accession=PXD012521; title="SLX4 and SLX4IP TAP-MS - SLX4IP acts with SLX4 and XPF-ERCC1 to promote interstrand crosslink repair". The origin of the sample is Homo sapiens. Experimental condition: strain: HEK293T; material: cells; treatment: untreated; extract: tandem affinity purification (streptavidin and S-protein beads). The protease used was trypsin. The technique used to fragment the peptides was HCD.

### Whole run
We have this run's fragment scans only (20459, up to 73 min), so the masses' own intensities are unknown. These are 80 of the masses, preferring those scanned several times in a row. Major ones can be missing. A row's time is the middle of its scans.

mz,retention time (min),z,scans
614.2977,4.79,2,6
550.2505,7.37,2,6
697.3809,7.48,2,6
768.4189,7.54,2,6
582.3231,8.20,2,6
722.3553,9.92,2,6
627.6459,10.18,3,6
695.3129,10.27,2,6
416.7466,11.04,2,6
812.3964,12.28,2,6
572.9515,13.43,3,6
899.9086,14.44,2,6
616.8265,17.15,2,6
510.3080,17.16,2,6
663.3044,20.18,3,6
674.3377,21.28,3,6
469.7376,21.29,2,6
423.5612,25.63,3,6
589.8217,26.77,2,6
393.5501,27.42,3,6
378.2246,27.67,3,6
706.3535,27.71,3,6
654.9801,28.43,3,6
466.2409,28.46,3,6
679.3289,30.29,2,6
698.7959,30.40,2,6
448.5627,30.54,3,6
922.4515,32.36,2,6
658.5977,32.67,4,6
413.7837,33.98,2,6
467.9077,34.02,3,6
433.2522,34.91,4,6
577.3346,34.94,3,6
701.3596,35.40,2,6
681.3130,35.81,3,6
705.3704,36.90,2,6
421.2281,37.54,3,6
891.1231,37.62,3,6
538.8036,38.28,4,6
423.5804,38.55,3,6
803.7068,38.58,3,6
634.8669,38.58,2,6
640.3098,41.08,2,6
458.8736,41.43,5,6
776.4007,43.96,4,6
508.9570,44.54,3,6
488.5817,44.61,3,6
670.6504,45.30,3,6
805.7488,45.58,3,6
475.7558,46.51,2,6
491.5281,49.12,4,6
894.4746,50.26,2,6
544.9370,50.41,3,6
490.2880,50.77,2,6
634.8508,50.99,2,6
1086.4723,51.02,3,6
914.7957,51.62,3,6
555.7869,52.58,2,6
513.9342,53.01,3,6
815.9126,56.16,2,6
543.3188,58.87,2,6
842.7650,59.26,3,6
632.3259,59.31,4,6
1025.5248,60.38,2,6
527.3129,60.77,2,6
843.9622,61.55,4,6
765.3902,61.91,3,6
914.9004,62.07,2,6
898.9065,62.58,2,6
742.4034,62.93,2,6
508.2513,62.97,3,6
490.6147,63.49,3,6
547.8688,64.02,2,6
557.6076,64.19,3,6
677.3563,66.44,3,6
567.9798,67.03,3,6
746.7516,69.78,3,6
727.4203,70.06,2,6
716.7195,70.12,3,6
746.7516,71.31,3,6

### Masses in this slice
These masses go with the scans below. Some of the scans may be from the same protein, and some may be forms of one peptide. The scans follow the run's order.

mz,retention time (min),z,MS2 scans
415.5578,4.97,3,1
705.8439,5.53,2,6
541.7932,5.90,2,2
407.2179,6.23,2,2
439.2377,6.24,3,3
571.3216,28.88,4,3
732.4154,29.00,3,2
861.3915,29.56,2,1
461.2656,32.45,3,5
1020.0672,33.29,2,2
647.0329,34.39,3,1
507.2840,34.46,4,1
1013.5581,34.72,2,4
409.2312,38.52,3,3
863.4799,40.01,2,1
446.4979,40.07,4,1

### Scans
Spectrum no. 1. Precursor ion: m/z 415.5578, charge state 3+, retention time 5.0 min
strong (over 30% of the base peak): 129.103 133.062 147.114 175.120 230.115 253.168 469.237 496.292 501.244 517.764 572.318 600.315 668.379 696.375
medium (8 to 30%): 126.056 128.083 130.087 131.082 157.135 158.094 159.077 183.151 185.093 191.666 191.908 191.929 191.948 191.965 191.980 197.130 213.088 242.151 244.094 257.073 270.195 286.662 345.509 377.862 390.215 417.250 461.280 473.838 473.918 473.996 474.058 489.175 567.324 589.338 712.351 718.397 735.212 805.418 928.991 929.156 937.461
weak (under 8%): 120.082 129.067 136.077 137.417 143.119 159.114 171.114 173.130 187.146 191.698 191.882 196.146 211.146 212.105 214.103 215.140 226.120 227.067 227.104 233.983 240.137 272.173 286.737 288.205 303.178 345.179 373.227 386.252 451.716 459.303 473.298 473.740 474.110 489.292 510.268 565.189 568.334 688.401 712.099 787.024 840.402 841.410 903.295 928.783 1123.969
Leading candidate: LPPPQGQHSGAR
Match confidence: 99%
From: Structure-specific endonuclease subunit SLX4 (SLX4, Q8IY92)
Assignments: 158.094 y1-NH3 | 175.120 y1 | 183.151 a2 | 211.146 b2 | 303.178 y3 | 345.509 y10+++ | 377.862 y11+++ | 390.215 y4 | 469.237 y9++ | 517.764 y10++ | 572.318 b6-H2O | 712.351 y7 | 718.397 b7 | 840.402 y8 | 937.461 y9

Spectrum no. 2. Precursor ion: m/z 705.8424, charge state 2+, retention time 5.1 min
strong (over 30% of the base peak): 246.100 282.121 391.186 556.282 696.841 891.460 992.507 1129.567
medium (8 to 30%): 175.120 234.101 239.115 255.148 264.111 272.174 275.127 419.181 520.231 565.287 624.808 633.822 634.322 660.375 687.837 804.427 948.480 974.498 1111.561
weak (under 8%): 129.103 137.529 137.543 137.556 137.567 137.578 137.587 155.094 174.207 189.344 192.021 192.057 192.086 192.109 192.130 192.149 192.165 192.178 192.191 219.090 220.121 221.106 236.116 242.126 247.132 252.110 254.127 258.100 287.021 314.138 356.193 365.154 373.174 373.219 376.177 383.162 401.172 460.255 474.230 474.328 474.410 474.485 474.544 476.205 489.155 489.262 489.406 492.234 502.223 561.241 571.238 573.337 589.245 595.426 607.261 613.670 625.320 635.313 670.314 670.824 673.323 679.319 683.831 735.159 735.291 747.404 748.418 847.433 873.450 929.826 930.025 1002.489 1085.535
Leading candidate: GSHHTSGSSLSTPR
Match confidence: 99%
From: Structure-specific endonuclease subunit SLX4 (SLX4, Q8IY92)
Assignments: 175.120 y1 | 221.106 internal HT-H2O | 239.115 internal HT | 247.132 internal HH-CO | 254.127 a3 | 255.148 y2-NH3 | 264.111 b3-H2O | 272.174 y2 | 275.127 internal HH | 282.121 b3 | 356.193 y3-NH3 | 373.219 y3 | 376.177 internal HHT | 391.186 a4 | 401.172 b4-H2O | 419.181 b4 | 460.255 y4 | 492.234 a5 | 502.223 b5-H2O | 520.231 b5 | 556.282 y11-H2O++ | 565.287 y11++ | 573.337 y5 | 607.261 b6 | 624.808 y12-H2O++ | 633.822 y12++ | 634.322 y12++ isotope | 660.375 y6 | 696.841 parent-H2O++ | 747.404 y7 | 804.427 y8 | 873.450 y9-H2O | 891.460 y9 | 974.498 y10-H2O | 992.507 y10 | 1111.561 y11-H2O | 1129.567 y11

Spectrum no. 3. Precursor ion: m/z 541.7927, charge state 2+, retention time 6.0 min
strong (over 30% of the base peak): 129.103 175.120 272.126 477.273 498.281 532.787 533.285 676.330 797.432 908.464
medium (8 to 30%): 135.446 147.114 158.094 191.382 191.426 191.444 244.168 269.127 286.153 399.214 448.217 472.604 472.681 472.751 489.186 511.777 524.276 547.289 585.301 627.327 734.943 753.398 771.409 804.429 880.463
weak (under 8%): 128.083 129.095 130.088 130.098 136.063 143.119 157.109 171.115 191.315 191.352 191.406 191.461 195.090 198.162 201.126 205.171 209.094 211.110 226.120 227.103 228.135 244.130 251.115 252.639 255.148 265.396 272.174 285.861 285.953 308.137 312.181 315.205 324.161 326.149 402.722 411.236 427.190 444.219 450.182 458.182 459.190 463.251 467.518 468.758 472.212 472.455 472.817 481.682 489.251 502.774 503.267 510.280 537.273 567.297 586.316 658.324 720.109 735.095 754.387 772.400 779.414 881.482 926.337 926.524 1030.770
Leading candidate: ERGLEVSHR
Match confidence: 99%
From: Structure-specific endonuclease subunit SLX4 (SLX4, Q8IY92)
Assignments: 143.119 internal GL-CO | 157.109 y1-H2O | 158.094 y1-NH3 | 171.115 internal GL | 175.120 y1 | 269.127 b2-NH3 | 286.153 b2 | 312.181 y2 | 326.149 b3-NH3 | 399.214 y3 | 468.758 y8-NH3++ | 477.273 y8++ | 498.281 y4 | 532.787 parent-H2O++ | 533.285 parent-NH3++ | 567.297 b5-H2O | 585.301 b5 | 627.327 y5 | 753.398 b7-H2O | 754.387 b7-NH3 | 771.409 b7 | 779.414 y7-H2O | 797.432 y7 | 908.464 b8

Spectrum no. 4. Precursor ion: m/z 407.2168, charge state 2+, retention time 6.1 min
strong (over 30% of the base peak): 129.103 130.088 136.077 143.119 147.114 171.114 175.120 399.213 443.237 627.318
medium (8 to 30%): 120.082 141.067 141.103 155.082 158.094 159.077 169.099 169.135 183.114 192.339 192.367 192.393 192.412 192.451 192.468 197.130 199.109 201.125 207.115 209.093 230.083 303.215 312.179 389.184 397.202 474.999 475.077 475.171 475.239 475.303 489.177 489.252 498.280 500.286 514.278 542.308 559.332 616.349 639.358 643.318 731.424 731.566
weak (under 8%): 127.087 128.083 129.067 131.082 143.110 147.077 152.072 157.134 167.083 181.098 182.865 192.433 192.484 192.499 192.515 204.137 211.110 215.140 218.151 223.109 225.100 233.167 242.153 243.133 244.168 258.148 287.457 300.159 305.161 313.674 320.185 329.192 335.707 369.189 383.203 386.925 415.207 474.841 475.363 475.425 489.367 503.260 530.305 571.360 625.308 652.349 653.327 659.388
Leading candidate: no reliable match

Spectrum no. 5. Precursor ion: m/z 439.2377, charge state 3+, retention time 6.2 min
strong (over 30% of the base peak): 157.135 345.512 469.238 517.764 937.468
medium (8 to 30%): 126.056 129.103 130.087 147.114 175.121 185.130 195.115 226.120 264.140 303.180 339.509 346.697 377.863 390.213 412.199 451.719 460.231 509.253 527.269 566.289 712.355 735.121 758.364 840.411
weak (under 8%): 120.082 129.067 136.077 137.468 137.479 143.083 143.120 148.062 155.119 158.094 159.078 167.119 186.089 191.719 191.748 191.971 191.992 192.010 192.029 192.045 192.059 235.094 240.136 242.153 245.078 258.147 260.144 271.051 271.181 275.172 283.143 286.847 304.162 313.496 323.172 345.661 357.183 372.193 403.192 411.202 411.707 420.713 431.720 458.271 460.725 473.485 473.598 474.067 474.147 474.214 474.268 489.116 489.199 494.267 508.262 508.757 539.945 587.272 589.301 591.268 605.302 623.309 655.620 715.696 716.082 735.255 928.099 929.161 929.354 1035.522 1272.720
Relative to scan 1, the neutral mass is about 71.04 Da heavier. Shared peaks include scan 1's y4, y7, y8, y9, y9++, y10++, y10+++ and y11+++.
Leading candidate: ALPPPQGQHSGAR
Match confidence: 99%
From: Structure-specific endonuclease subunit SLX4 (SLX4, Q8IY92)
Assignments: 129.067 internal GA | 157.135 a2 | 158.094 y1-NH3 | 167.119 b2-H2O | 175.121 y1 | 185.130 b2 | 186.089 internal QG | 195.115 internal PP | 226.120 internal PQ | 264.140 y5++ | 283.143 internal PQG | 303.180 y3 | 323.172 internal PPQ | 345.512 y10+++ | 377.863 y11+++ | 390.213 y4 | 411.202 internal PQGQ | 411.707 y8-H2O++ | 412.199 y8-NH3++ | 420.713 y8++ | 460.231 y9-H2O++ | 460.725 y9-NH3++ | 469.238 y9++ | 508.757 y10-H2O++ | 517.764 y10++ | 527.269 y5 | 566.289 y11++ | 712.355 y7 | 840.411 y8 | 937.468 y9

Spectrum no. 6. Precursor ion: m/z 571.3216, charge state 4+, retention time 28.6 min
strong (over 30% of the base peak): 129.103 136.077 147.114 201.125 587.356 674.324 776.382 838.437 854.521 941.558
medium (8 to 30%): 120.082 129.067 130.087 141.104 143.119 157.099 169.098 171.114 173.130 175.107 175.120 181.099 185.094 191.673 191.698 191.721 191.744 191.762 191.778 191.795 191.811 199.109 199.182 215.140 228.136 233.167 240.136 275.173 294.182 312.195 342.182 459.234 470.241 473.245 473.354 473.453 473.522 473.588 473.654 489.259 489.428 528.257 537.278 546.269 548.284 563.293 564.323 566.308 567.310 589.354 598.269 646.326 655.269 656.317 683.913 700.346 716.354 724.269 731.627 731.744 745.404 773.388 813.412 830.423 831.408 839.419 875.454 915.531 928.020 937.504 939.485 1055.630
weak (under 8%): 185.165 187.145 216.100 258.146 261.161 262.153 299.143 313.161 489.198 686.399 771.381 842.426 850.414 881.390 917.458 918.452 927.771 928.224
Leading candidate: SRGGTSQVGSPTLLSPAVPSKQK
Match confidence: 99%
From: Structure-specific endonuclease subunit SLX4 (SLX4, Q8IY92)
Assignments: 129.103 y1-H2O | 130.087 y1-NH3 | 147.114 y1 | 216.100 internal GGT | 258.146 y2-NH3 | 275.173 y2 | 294.182 y5++ | 312.195 internal PTL | 459.234 b5 | 528.257 b6-H2O | 546.269 b6 | 587.356 y5 | 656.317 b7-H2O | 674.324 b7 | 745.404 a8 | 773.388 b8 | 830.423 b9 | 854.521 y8 | 917.458 b10 | 941.558 y9

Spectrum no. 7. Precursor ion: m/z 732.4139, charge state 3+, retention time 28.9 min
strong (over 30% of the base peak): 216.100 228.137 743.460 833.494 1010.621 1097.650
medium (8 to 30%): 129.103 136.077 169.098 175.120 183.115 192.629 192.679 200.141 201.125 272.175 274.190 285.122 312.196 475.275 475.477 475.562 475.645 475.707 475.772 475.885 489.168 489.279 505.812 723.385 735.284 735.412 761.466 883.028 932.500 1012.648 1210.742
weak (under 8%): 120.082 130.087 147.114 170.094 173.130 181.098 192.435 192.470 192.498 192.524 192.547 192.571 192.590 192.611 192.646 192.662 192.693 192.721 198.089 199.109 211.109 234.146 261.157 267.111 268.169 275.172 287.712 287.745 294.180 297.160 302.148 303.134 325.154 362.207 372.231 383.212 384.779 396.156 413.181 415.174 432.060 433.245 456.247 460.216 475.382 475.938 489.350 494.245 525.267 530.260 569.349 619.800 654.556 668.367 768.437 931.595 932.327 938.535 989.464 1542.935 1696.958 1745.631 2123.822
Leading candidate: GGTSQVGSPTLLSPAVPSKQKR
Match confidence: 90%
From: Structure-specific endonuclease subunit SLX4 (SLX4, Q8IY92)
Assignments: 169.098 internal PA | 173.130 internal LS-CO | 175.120 y1 | 181.098 internal PT-H2O | 183.115 internal LS-H2O | 198.089 b3-H2O | 199.109 internal PT | 200.141 internal QV-CO | 201.125 internal LS | 216.100 b3 | 228.137 internal QV | 268.169 internal PAV | 285.122 b4-H2O | 303.134 b4 | 312.196 internal PTL | 372.231 y6++ | 413.181 b5-H2O | 505.812 y9++ | 530.260 b6 | 569.349 internal PSKQK | 743.460 y6 | 761.466 y14++ | 833.494 y16++ | 883.028 y17++ | 938.535 y18-NH3++ | 1010.621 y9 | 1097.650 y10 | 1210.742 y11

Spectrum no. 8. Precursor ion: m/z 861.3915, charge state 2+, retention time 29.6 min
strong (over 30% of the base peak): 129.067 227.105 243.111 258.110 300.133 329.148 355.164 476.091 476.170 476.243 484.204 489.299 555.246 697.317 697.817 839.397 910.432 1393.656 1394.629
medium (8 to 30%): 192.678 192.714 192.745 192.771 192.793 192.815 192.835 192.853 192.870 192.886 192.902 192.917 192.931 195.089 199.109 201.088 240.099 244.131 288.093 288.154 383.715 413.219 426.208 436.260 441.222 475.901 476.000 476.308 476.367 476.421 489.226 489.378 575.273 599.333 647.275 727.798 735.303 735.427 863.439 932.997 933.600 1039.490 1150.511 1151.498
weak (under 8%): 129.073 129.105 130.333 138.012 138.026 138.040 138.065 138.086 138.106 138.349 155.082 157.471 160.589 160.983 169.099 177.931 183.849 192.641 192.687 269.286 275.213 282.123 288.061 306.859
Leading candidate: GAEAPEQEAPEEALGHS
Match confidence: 99%
From: Structure-specific endonuclease subunit SLX4 (SLX4, Q8IY92)
Assignments: 129.067 b2 | 240.099 b3-H2O | 243.111 y2 | 258.110 b3 | 282.123 y3-H2O | 300.133 y3 | 329.148 b4 | 355.164 internal PEQ | 413.219 y4 | 426.208 b5 | 555.246 b6 | 575.273 y11-H2O++ | 697.317 y13++ | 697.817 y13++ isotope | 839.397 y8 | 910.432 y9 | 1039.490 y10 | 1150.511 y11-NH3 | 1393.656 y13

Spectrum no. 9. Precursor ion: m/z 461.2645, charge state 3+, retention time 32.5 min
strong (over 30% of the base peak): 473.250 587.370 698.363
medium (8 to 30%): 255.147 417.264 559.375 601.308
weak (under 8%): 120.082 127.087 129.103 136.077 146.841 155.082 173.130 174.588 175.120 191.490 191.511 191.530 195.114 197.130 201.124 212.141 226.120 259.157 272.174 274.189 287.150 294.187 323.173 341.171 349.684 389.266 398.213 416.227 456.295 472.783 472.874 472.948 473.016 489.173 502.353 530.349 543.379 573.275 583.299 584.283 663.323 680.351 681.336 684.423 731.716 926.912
Leading candidate: RFLLGPPQGGSPR
Match confidence: 99%
From: Structure-specific endonuclease subunit SLX4 (SLX4, Q8IY92)
Assignments: 120.082 immonium F | 127.087 internal GP-CO | 155.082 internal GP | 175.120 y1 | 195.114 internal PP | 226.120 internal PQ | 255.147 y2-NH3 | 272.174 y2 | 287.150 b2-NH3 | 294.187 b5++ | 323.173 internal PPQ | 341.171 y7-NH3++ | 349.684 y7++ | 389.266 a3 | 398.213 y8++ | 416.227 y4 | 417.264 b3 | 473.250 y5 | 502.353 a4 | 530.349 b4 | 559.375 a5 | 583.299 y6-H2O | 584.283 y6-NH3 | 587.370 b5 | 601.308 y6 | 680.351 y7-H2O | 681.336 y7-NH3 | 684.423 b6 | 698.363 y7

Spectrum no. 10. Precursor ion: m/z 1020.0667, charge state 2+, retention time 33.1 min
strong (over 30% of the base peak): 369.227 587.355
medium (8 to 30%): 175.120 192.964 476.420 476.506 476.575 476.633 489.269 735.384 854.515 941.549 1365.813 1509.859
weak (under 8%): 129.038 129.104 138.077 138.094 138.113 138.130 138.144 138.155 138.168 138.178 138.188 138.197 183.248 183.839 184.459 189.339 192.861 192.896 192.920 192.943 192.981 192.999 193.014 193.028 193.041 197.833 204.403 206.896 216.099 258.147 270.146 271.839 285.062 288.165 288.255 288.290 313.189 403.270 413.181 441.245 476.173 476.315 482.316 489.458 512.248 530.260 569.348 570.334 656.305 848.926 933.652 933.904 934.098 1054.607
Relative to scan 7, this peptide measures about 156.10 Da lighter. Shared peaks include that scan's b3 and b6. Moved by the same mass: that scan's y6 to 587.355 (y5 here), y9 to 854.515 (y8 here), y10 to 941.549 (y9 here).
Leading candidate: GGTSQVGSPTLLSPAVPSKQK
Match confidence: 90%
From: Structure-specific endonuclease subunit SLX4 (SLX4, Q8IY92)
Assignments: 129.104 y1-H2O | 216.099 b3 | 258.147 y2-NH3 | 313.189 internal PSK | 403.270 y3 | 413.181 b5-H2O | 512.248 b6-H2O | 530.260 b6 | 569.348 y5-H2O | 570.334 y5-NH3 | 587.355 y5 | 656.305 b8-H2O | 854.515 y8 | 941.549 y9 | 1365.813 y13 | 1509.859 y15

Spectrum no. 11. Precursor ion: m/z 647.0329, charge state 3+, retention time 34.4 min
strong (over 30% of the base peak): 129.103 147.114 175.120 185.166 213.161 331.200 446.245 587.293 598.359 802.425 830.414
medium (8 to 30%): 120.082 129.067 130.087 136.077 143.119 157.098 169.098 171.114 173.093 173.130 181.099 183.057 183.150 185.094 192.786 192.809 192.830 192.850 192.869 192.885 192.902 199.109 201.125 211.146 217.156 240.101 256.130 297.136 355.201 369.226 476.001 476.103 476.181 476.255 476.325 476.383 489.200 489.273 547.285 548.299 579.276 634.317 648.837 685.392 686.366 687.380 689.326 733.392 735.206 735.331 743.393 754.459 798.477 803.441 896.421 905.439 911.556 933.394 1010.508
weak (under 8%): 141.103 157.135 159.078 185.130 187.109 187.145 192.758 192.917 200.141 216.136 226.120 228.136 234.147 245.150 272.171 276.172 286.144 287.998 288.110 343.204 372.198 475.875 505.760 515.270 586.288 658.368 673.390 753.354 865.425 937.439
Leading candidate: RGGTSQVGSPTLLSPAVPSK
Match confidence: 99%
From: Structure-specific endonuclease subunit SLX4 (SLX4, Q8IY92)
Assignments: 129.103 y1-H2O | 130.087 y1-NH3 | 147.114 y1 | 157.098 y3-H2O++ | 216.136 y2-H2O | 234.147 y2 | 256.130 internal SPA | 286.144 internal SPT | 331.200 y3 | 343.204 y7++ | 355.201 internal SPAV | 372.198 b4 | 505.760 b11-H2O++ | 587.293 b6 | 598.359 y6 | 658.368 a7 | 685.392 y7 | 686.366 b7 | 743.393 b8 | 798.477 y8 | 802.425 a9 | 830.414 b9 | 911.556 y9 | 1010.508 b11-H2O

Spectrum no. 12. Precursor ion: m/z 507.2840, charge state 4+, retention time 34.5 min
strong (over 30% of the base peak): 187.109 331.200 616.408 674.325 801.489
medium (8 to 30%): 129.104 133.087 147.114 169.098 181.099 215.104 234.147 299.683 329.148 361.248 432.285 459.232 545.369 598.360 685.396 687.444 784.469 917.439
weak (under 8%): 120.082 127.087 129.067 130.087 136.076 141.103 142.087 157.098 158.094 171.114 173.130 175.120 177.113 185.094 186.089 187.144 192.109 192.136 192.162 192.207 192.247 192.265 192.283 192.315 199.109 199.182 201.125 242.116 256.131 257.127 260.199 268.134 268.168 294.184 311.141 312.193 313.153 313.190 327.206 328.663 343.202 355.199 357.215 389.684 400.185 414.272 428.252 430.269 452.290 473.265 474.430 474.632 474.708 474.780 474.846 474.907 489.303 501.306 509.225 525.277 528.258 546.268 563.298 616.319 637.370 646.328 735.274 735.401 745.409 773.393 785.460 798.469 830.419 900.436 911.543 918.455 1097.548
Relative to scan 11, this peptide measures about 87.03 Da heavier. The peaks in common include scan 11's y1, y2, y3, y6, y7, y7++ and y8. Moved by the same mass: scan 11's b4 to 459.232 (b5 here), b6 to 674.325 (b7 here), b7 to 773.393 (b8 here), b8 to 830.419 (b9 here), b9 to 917.439 (b10 here).
Leading candidate: SRGGTSQVGSPTLLSPAVPSK
Match confidence: 99%
From: Structure-specific endonuclease subunit SLX4 (SLX4, Q8IY92)
Assignments: 129.104 y1-H2O | 130.087 y1-NH3 | 147.114 y1 | 157.098 y3-H2O++ | 234.147 y2 | 242.116 internal GSP | 256.131 internal SPA | 268.168 internal PAV | 294.184 internal PTL-H2O | 299.683 y6++ | 312.193 internal PTL | 313.190 y3-H2O | 328.663 b7-H2O++ | 331.200 y3 | 343.202 y7++ | 355.199 internal SPAV | 430.269 y4 | 459.232 b5 | 501.306 y5 | 528.258 b6-H2O | 546.268 b6 | 598.360 y6 | 646.328 a7 | 674.325 b7 | 685.396 y7 | 773.393 b8 | 798.469 y8 | 830.419 b9 | 917.439 b10 | 1097.548 b12-H2O

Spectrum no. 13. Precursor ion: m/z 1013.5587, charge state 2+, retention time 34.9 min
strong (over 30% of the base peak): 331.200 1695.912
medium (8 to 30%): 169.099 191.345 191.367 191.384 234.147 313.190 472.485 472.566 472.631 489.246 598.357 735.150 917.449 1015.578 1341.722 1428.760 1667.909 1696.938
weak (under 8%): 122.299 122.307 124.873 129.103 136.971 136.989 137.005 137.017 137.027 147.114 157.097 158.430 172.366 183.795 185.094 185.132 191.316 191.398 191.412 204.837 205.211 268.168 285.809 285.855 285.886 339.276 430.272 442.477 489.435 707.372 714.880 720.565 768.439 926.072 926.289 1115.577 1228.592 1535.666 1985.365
The same neutral mass as scan 12, in a different charge state and at about the same time. Recurring here: scan 12's b10, y1, y2, y3, y4 and y6.
Leading candidate: SRGGTSQVGSPTLLSPAVPSK
Match confidence: 90%
From: Structure-specific endonuclease subunit SLX4 (SLX4, Q8IY92)
Assignments: 129.103 y1-H2O | 147.114 y1 | 157.097 internal VG | 169.099 internal PA | 185.094 internal SP | 234.147 y2 | 268.168 internal PAV | 313.190 y3-H2O | 331.200 y3 | 430.272 y4 | 598.357 y6 | 714.880 b15++ | 917.449 b10 | 1341.722 b14 | 1428.760 b15 | 1667.909 a18 | 1695.912 b18

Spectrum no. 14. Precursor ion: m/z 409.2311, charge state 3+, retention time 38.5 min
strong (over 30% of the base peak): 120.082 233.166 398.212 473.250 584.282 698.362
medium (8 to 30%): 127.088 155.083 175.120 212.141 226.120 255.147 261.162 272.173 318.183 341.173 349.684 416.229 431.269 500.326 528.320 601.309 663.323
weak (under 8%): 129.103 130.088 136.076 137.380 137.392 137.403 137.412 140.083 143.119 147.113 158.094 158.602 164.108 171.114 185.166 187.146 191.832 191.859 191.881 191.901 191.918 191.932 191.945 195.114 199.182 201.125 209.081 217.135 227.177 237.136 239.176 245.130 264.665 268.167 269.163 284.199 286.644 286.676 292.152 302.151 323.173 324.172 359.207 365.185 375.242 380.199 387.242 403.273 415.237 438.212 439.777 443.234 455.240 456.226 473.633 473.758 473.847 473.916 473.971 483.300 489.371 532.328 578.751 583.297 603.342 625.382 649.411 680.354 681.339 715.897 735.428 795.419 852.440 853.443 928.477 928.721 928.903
Compared with scan 9, the neutral mass is about 156.10 Da lighter. The peaks in common include that scan's y1, y2, y4, y5, y6, y7, y7++ and y8++. Shifted by that mass: that scan's b3 to 261.162 (b2 here), b5 to 431.269 (b4 here), b6 to 528.320 (b5 here).
Leading candidate: FLLGPPQGGSPR
Match confidence: 99%
From: Structure-specific endonuclease subunit SLX4 (SLX4, Q8IY92)
Assignments: 120.082 immonium F | 127.088 internal GP-CO | 143.119 internal LG-CO | 155.083 internal GP | 158.094 y1-NH3 | 171.114 internal LG | 175.120 y1 | 195.114 internal PP | 199.182 internal LL-CO | 226.120 internal PQ | 227.177 internal LL | 233.166 a2 | 255.147 y2-NH3 | 261.162 b2 | 268.167 internal LGP | 272.173 y2 | 284.199 internal LLG | 292.152 y6-H2O++ | 323.173 internal PPQ | 341.173 y7-NH3++ | 349.684 y7++ | 359.207 y3 | 380.199 internal GPPQ | 398.212 y8++ | 403.273 a4 | 416.229 y4 | 431.269 b4 | 455.240 y5-H2O | 456.226 y5-NH3 | 473.250 y5 | 500.326 a5 | 528.320 b5 | 583.297 y6-H2O | 584.282 y6-NH3 | 601.309 y6 | 680.354 y7-H2O | 681.339 y7-NH3 | 698.362 y7 | 735.428 b7-H2O | 795.419 y8 | 852.440 y9

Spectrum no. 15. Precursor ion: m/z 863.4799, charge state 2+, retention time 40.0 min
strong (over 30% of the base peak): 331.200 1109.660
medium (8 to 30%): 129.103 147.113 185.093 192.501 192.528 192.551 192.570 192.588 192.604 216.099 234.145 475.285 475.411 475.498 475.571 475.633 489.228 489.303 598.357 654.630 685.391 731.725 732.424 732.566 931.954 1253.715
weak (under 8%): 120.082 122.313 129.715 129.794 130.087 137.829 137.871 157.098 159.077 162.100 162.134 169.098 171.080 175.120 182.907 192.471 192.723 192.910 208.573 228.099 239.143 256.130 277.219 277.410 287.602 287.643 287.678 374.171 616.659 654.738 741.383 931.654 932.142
Against scan 11, this peptide measures about 213.13 Da lighter. Recurring here: scan 11's y1, y2, y3, y6 and y7. Moved by the same mass: scan 11's b6 to 374.171 (b4 here).
Leading candidate: GTSQVGSPTLLSPAVPSK
Match confidence: 99%
From: Structure-specific endonuclease subunit SLX4 (SLX4, Q8IY92)
Assignments: 129.103 y1-H2O | 130.087 y1-NH3 | 147.113 y1 | 159.077 b2 | 228.099 b3-H2O | 234.145 y2 | 256.130 internal SPA | 331.200 y3 | 374.171 b4 | 598.357 y6 | 685.391 y7 | 1109.660 y11 | 1253.715 y13

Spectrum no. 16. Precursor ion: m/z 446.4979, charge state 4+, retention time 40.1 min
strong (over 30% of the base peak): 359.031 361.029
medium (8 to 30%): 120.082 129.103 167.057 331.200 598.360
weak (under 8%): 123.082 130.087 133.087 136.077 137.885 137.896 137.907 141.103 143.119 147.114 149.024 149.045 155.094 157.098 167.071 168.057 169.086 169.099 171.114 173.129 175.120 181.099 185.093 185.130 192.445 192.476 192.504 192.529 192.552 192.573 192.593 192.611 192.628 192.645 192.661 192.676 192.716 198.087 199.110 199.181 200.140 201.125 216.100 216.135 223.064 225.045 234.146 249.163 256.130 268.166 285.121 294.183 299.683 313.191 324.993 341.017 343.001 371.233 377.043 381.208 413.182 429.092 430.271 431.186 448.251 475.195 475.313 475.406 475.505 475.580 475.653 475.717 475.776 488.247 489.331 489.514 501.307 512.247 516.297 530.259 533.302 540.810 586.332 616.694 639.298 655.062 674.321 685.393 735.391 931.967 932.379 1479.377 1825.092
Relative to scan 15, the neutral mass is about 57.02 Da heavier. Shared peaks include that scan's y1, y2, y3, y6 and y7. Moved by the same mass: that scan's b2 to 216.100 (b3 here), b4 to 431.186 (b5 here).
Leading candidate: GGTSQVGSPTLLSPAVPSK
Match confidence: 99%
From: Structure-specific endonuclease subunit SLX4 (SLX4, Q8IY92)
Assignments: 129.103 y1-H2O | 130.087 y1-NH3 | 147.114 y1 | 157.098 y3-H2O++ | 198.087 b3-H2O | 216.100 b3 | 216.135 y2-H2O | 234.146 y2 | 256.130 internal SPA | 268.166 internal PAV | 285.121 b4-H2O | 299.683 y6++ | 313.191 y3-H2O | 331.200 y3 | 413.182 b5-H2O | 430.271 y4 | 431.186 b5 | 501.307 y5 | 512.247 b6-H2O | 530.259 b6 | 598.360 y6 | 674.321 b8 | 685.393 y7

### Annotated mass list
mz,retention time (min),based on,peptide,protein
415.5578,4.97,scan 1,LPPPQGQHSGAR,SLX4
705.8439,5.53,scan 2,GSHHTSGSSLSTPR,SLX4
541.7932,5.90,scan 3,ERGLEVSHR,SLX4
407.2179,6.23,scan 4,unassigned,-
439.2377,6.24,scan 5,ALPPPQGQHSGAR,SLX4
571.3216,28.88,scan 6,SRGGTSQVGSPTLLSPAVPSKQK,SLX4
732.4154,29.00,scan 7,GGTSQVGSPTLLSPAVPSKQKR,SLX4
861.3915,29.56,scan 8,GAEAPEQEAPEEALGHS,SLX4
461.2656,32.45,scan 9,RFLLGPPQGGSPR,SLX4
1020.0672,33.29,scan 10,GGTSQVGSPTLLSPAVPSKQK,SLX4
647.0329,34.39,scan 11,RGGTSQVGSPTLLSPAVPSK,SLX4
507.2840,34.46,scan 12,SRGGTSQVGSPTLLSPAVPSK,SLX4
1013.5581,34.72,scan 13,SRGGTSQVGSPTLLSPAVPSK,SLX4
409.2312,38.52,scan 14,FLLGPPQGGSPR,SLX4
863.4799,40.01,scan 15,GTSQVGSPTLLSPAVPSK,SLX4
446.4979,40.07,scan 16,GGTSQVGSPTLLSPAVPSK,SLX4

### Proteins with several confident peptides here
- Scans 1, 2, 3, 5, 6, 7, 8, 9, 10, 11, 12, 13, 14, 15 and 16: 14 peptides of Structure-specific endonuclease subunit SLX4 (SLX4, Q8IY92). These scans cover residues 927-956, 1013-1021 and 1034-1084 of its 1834 residues.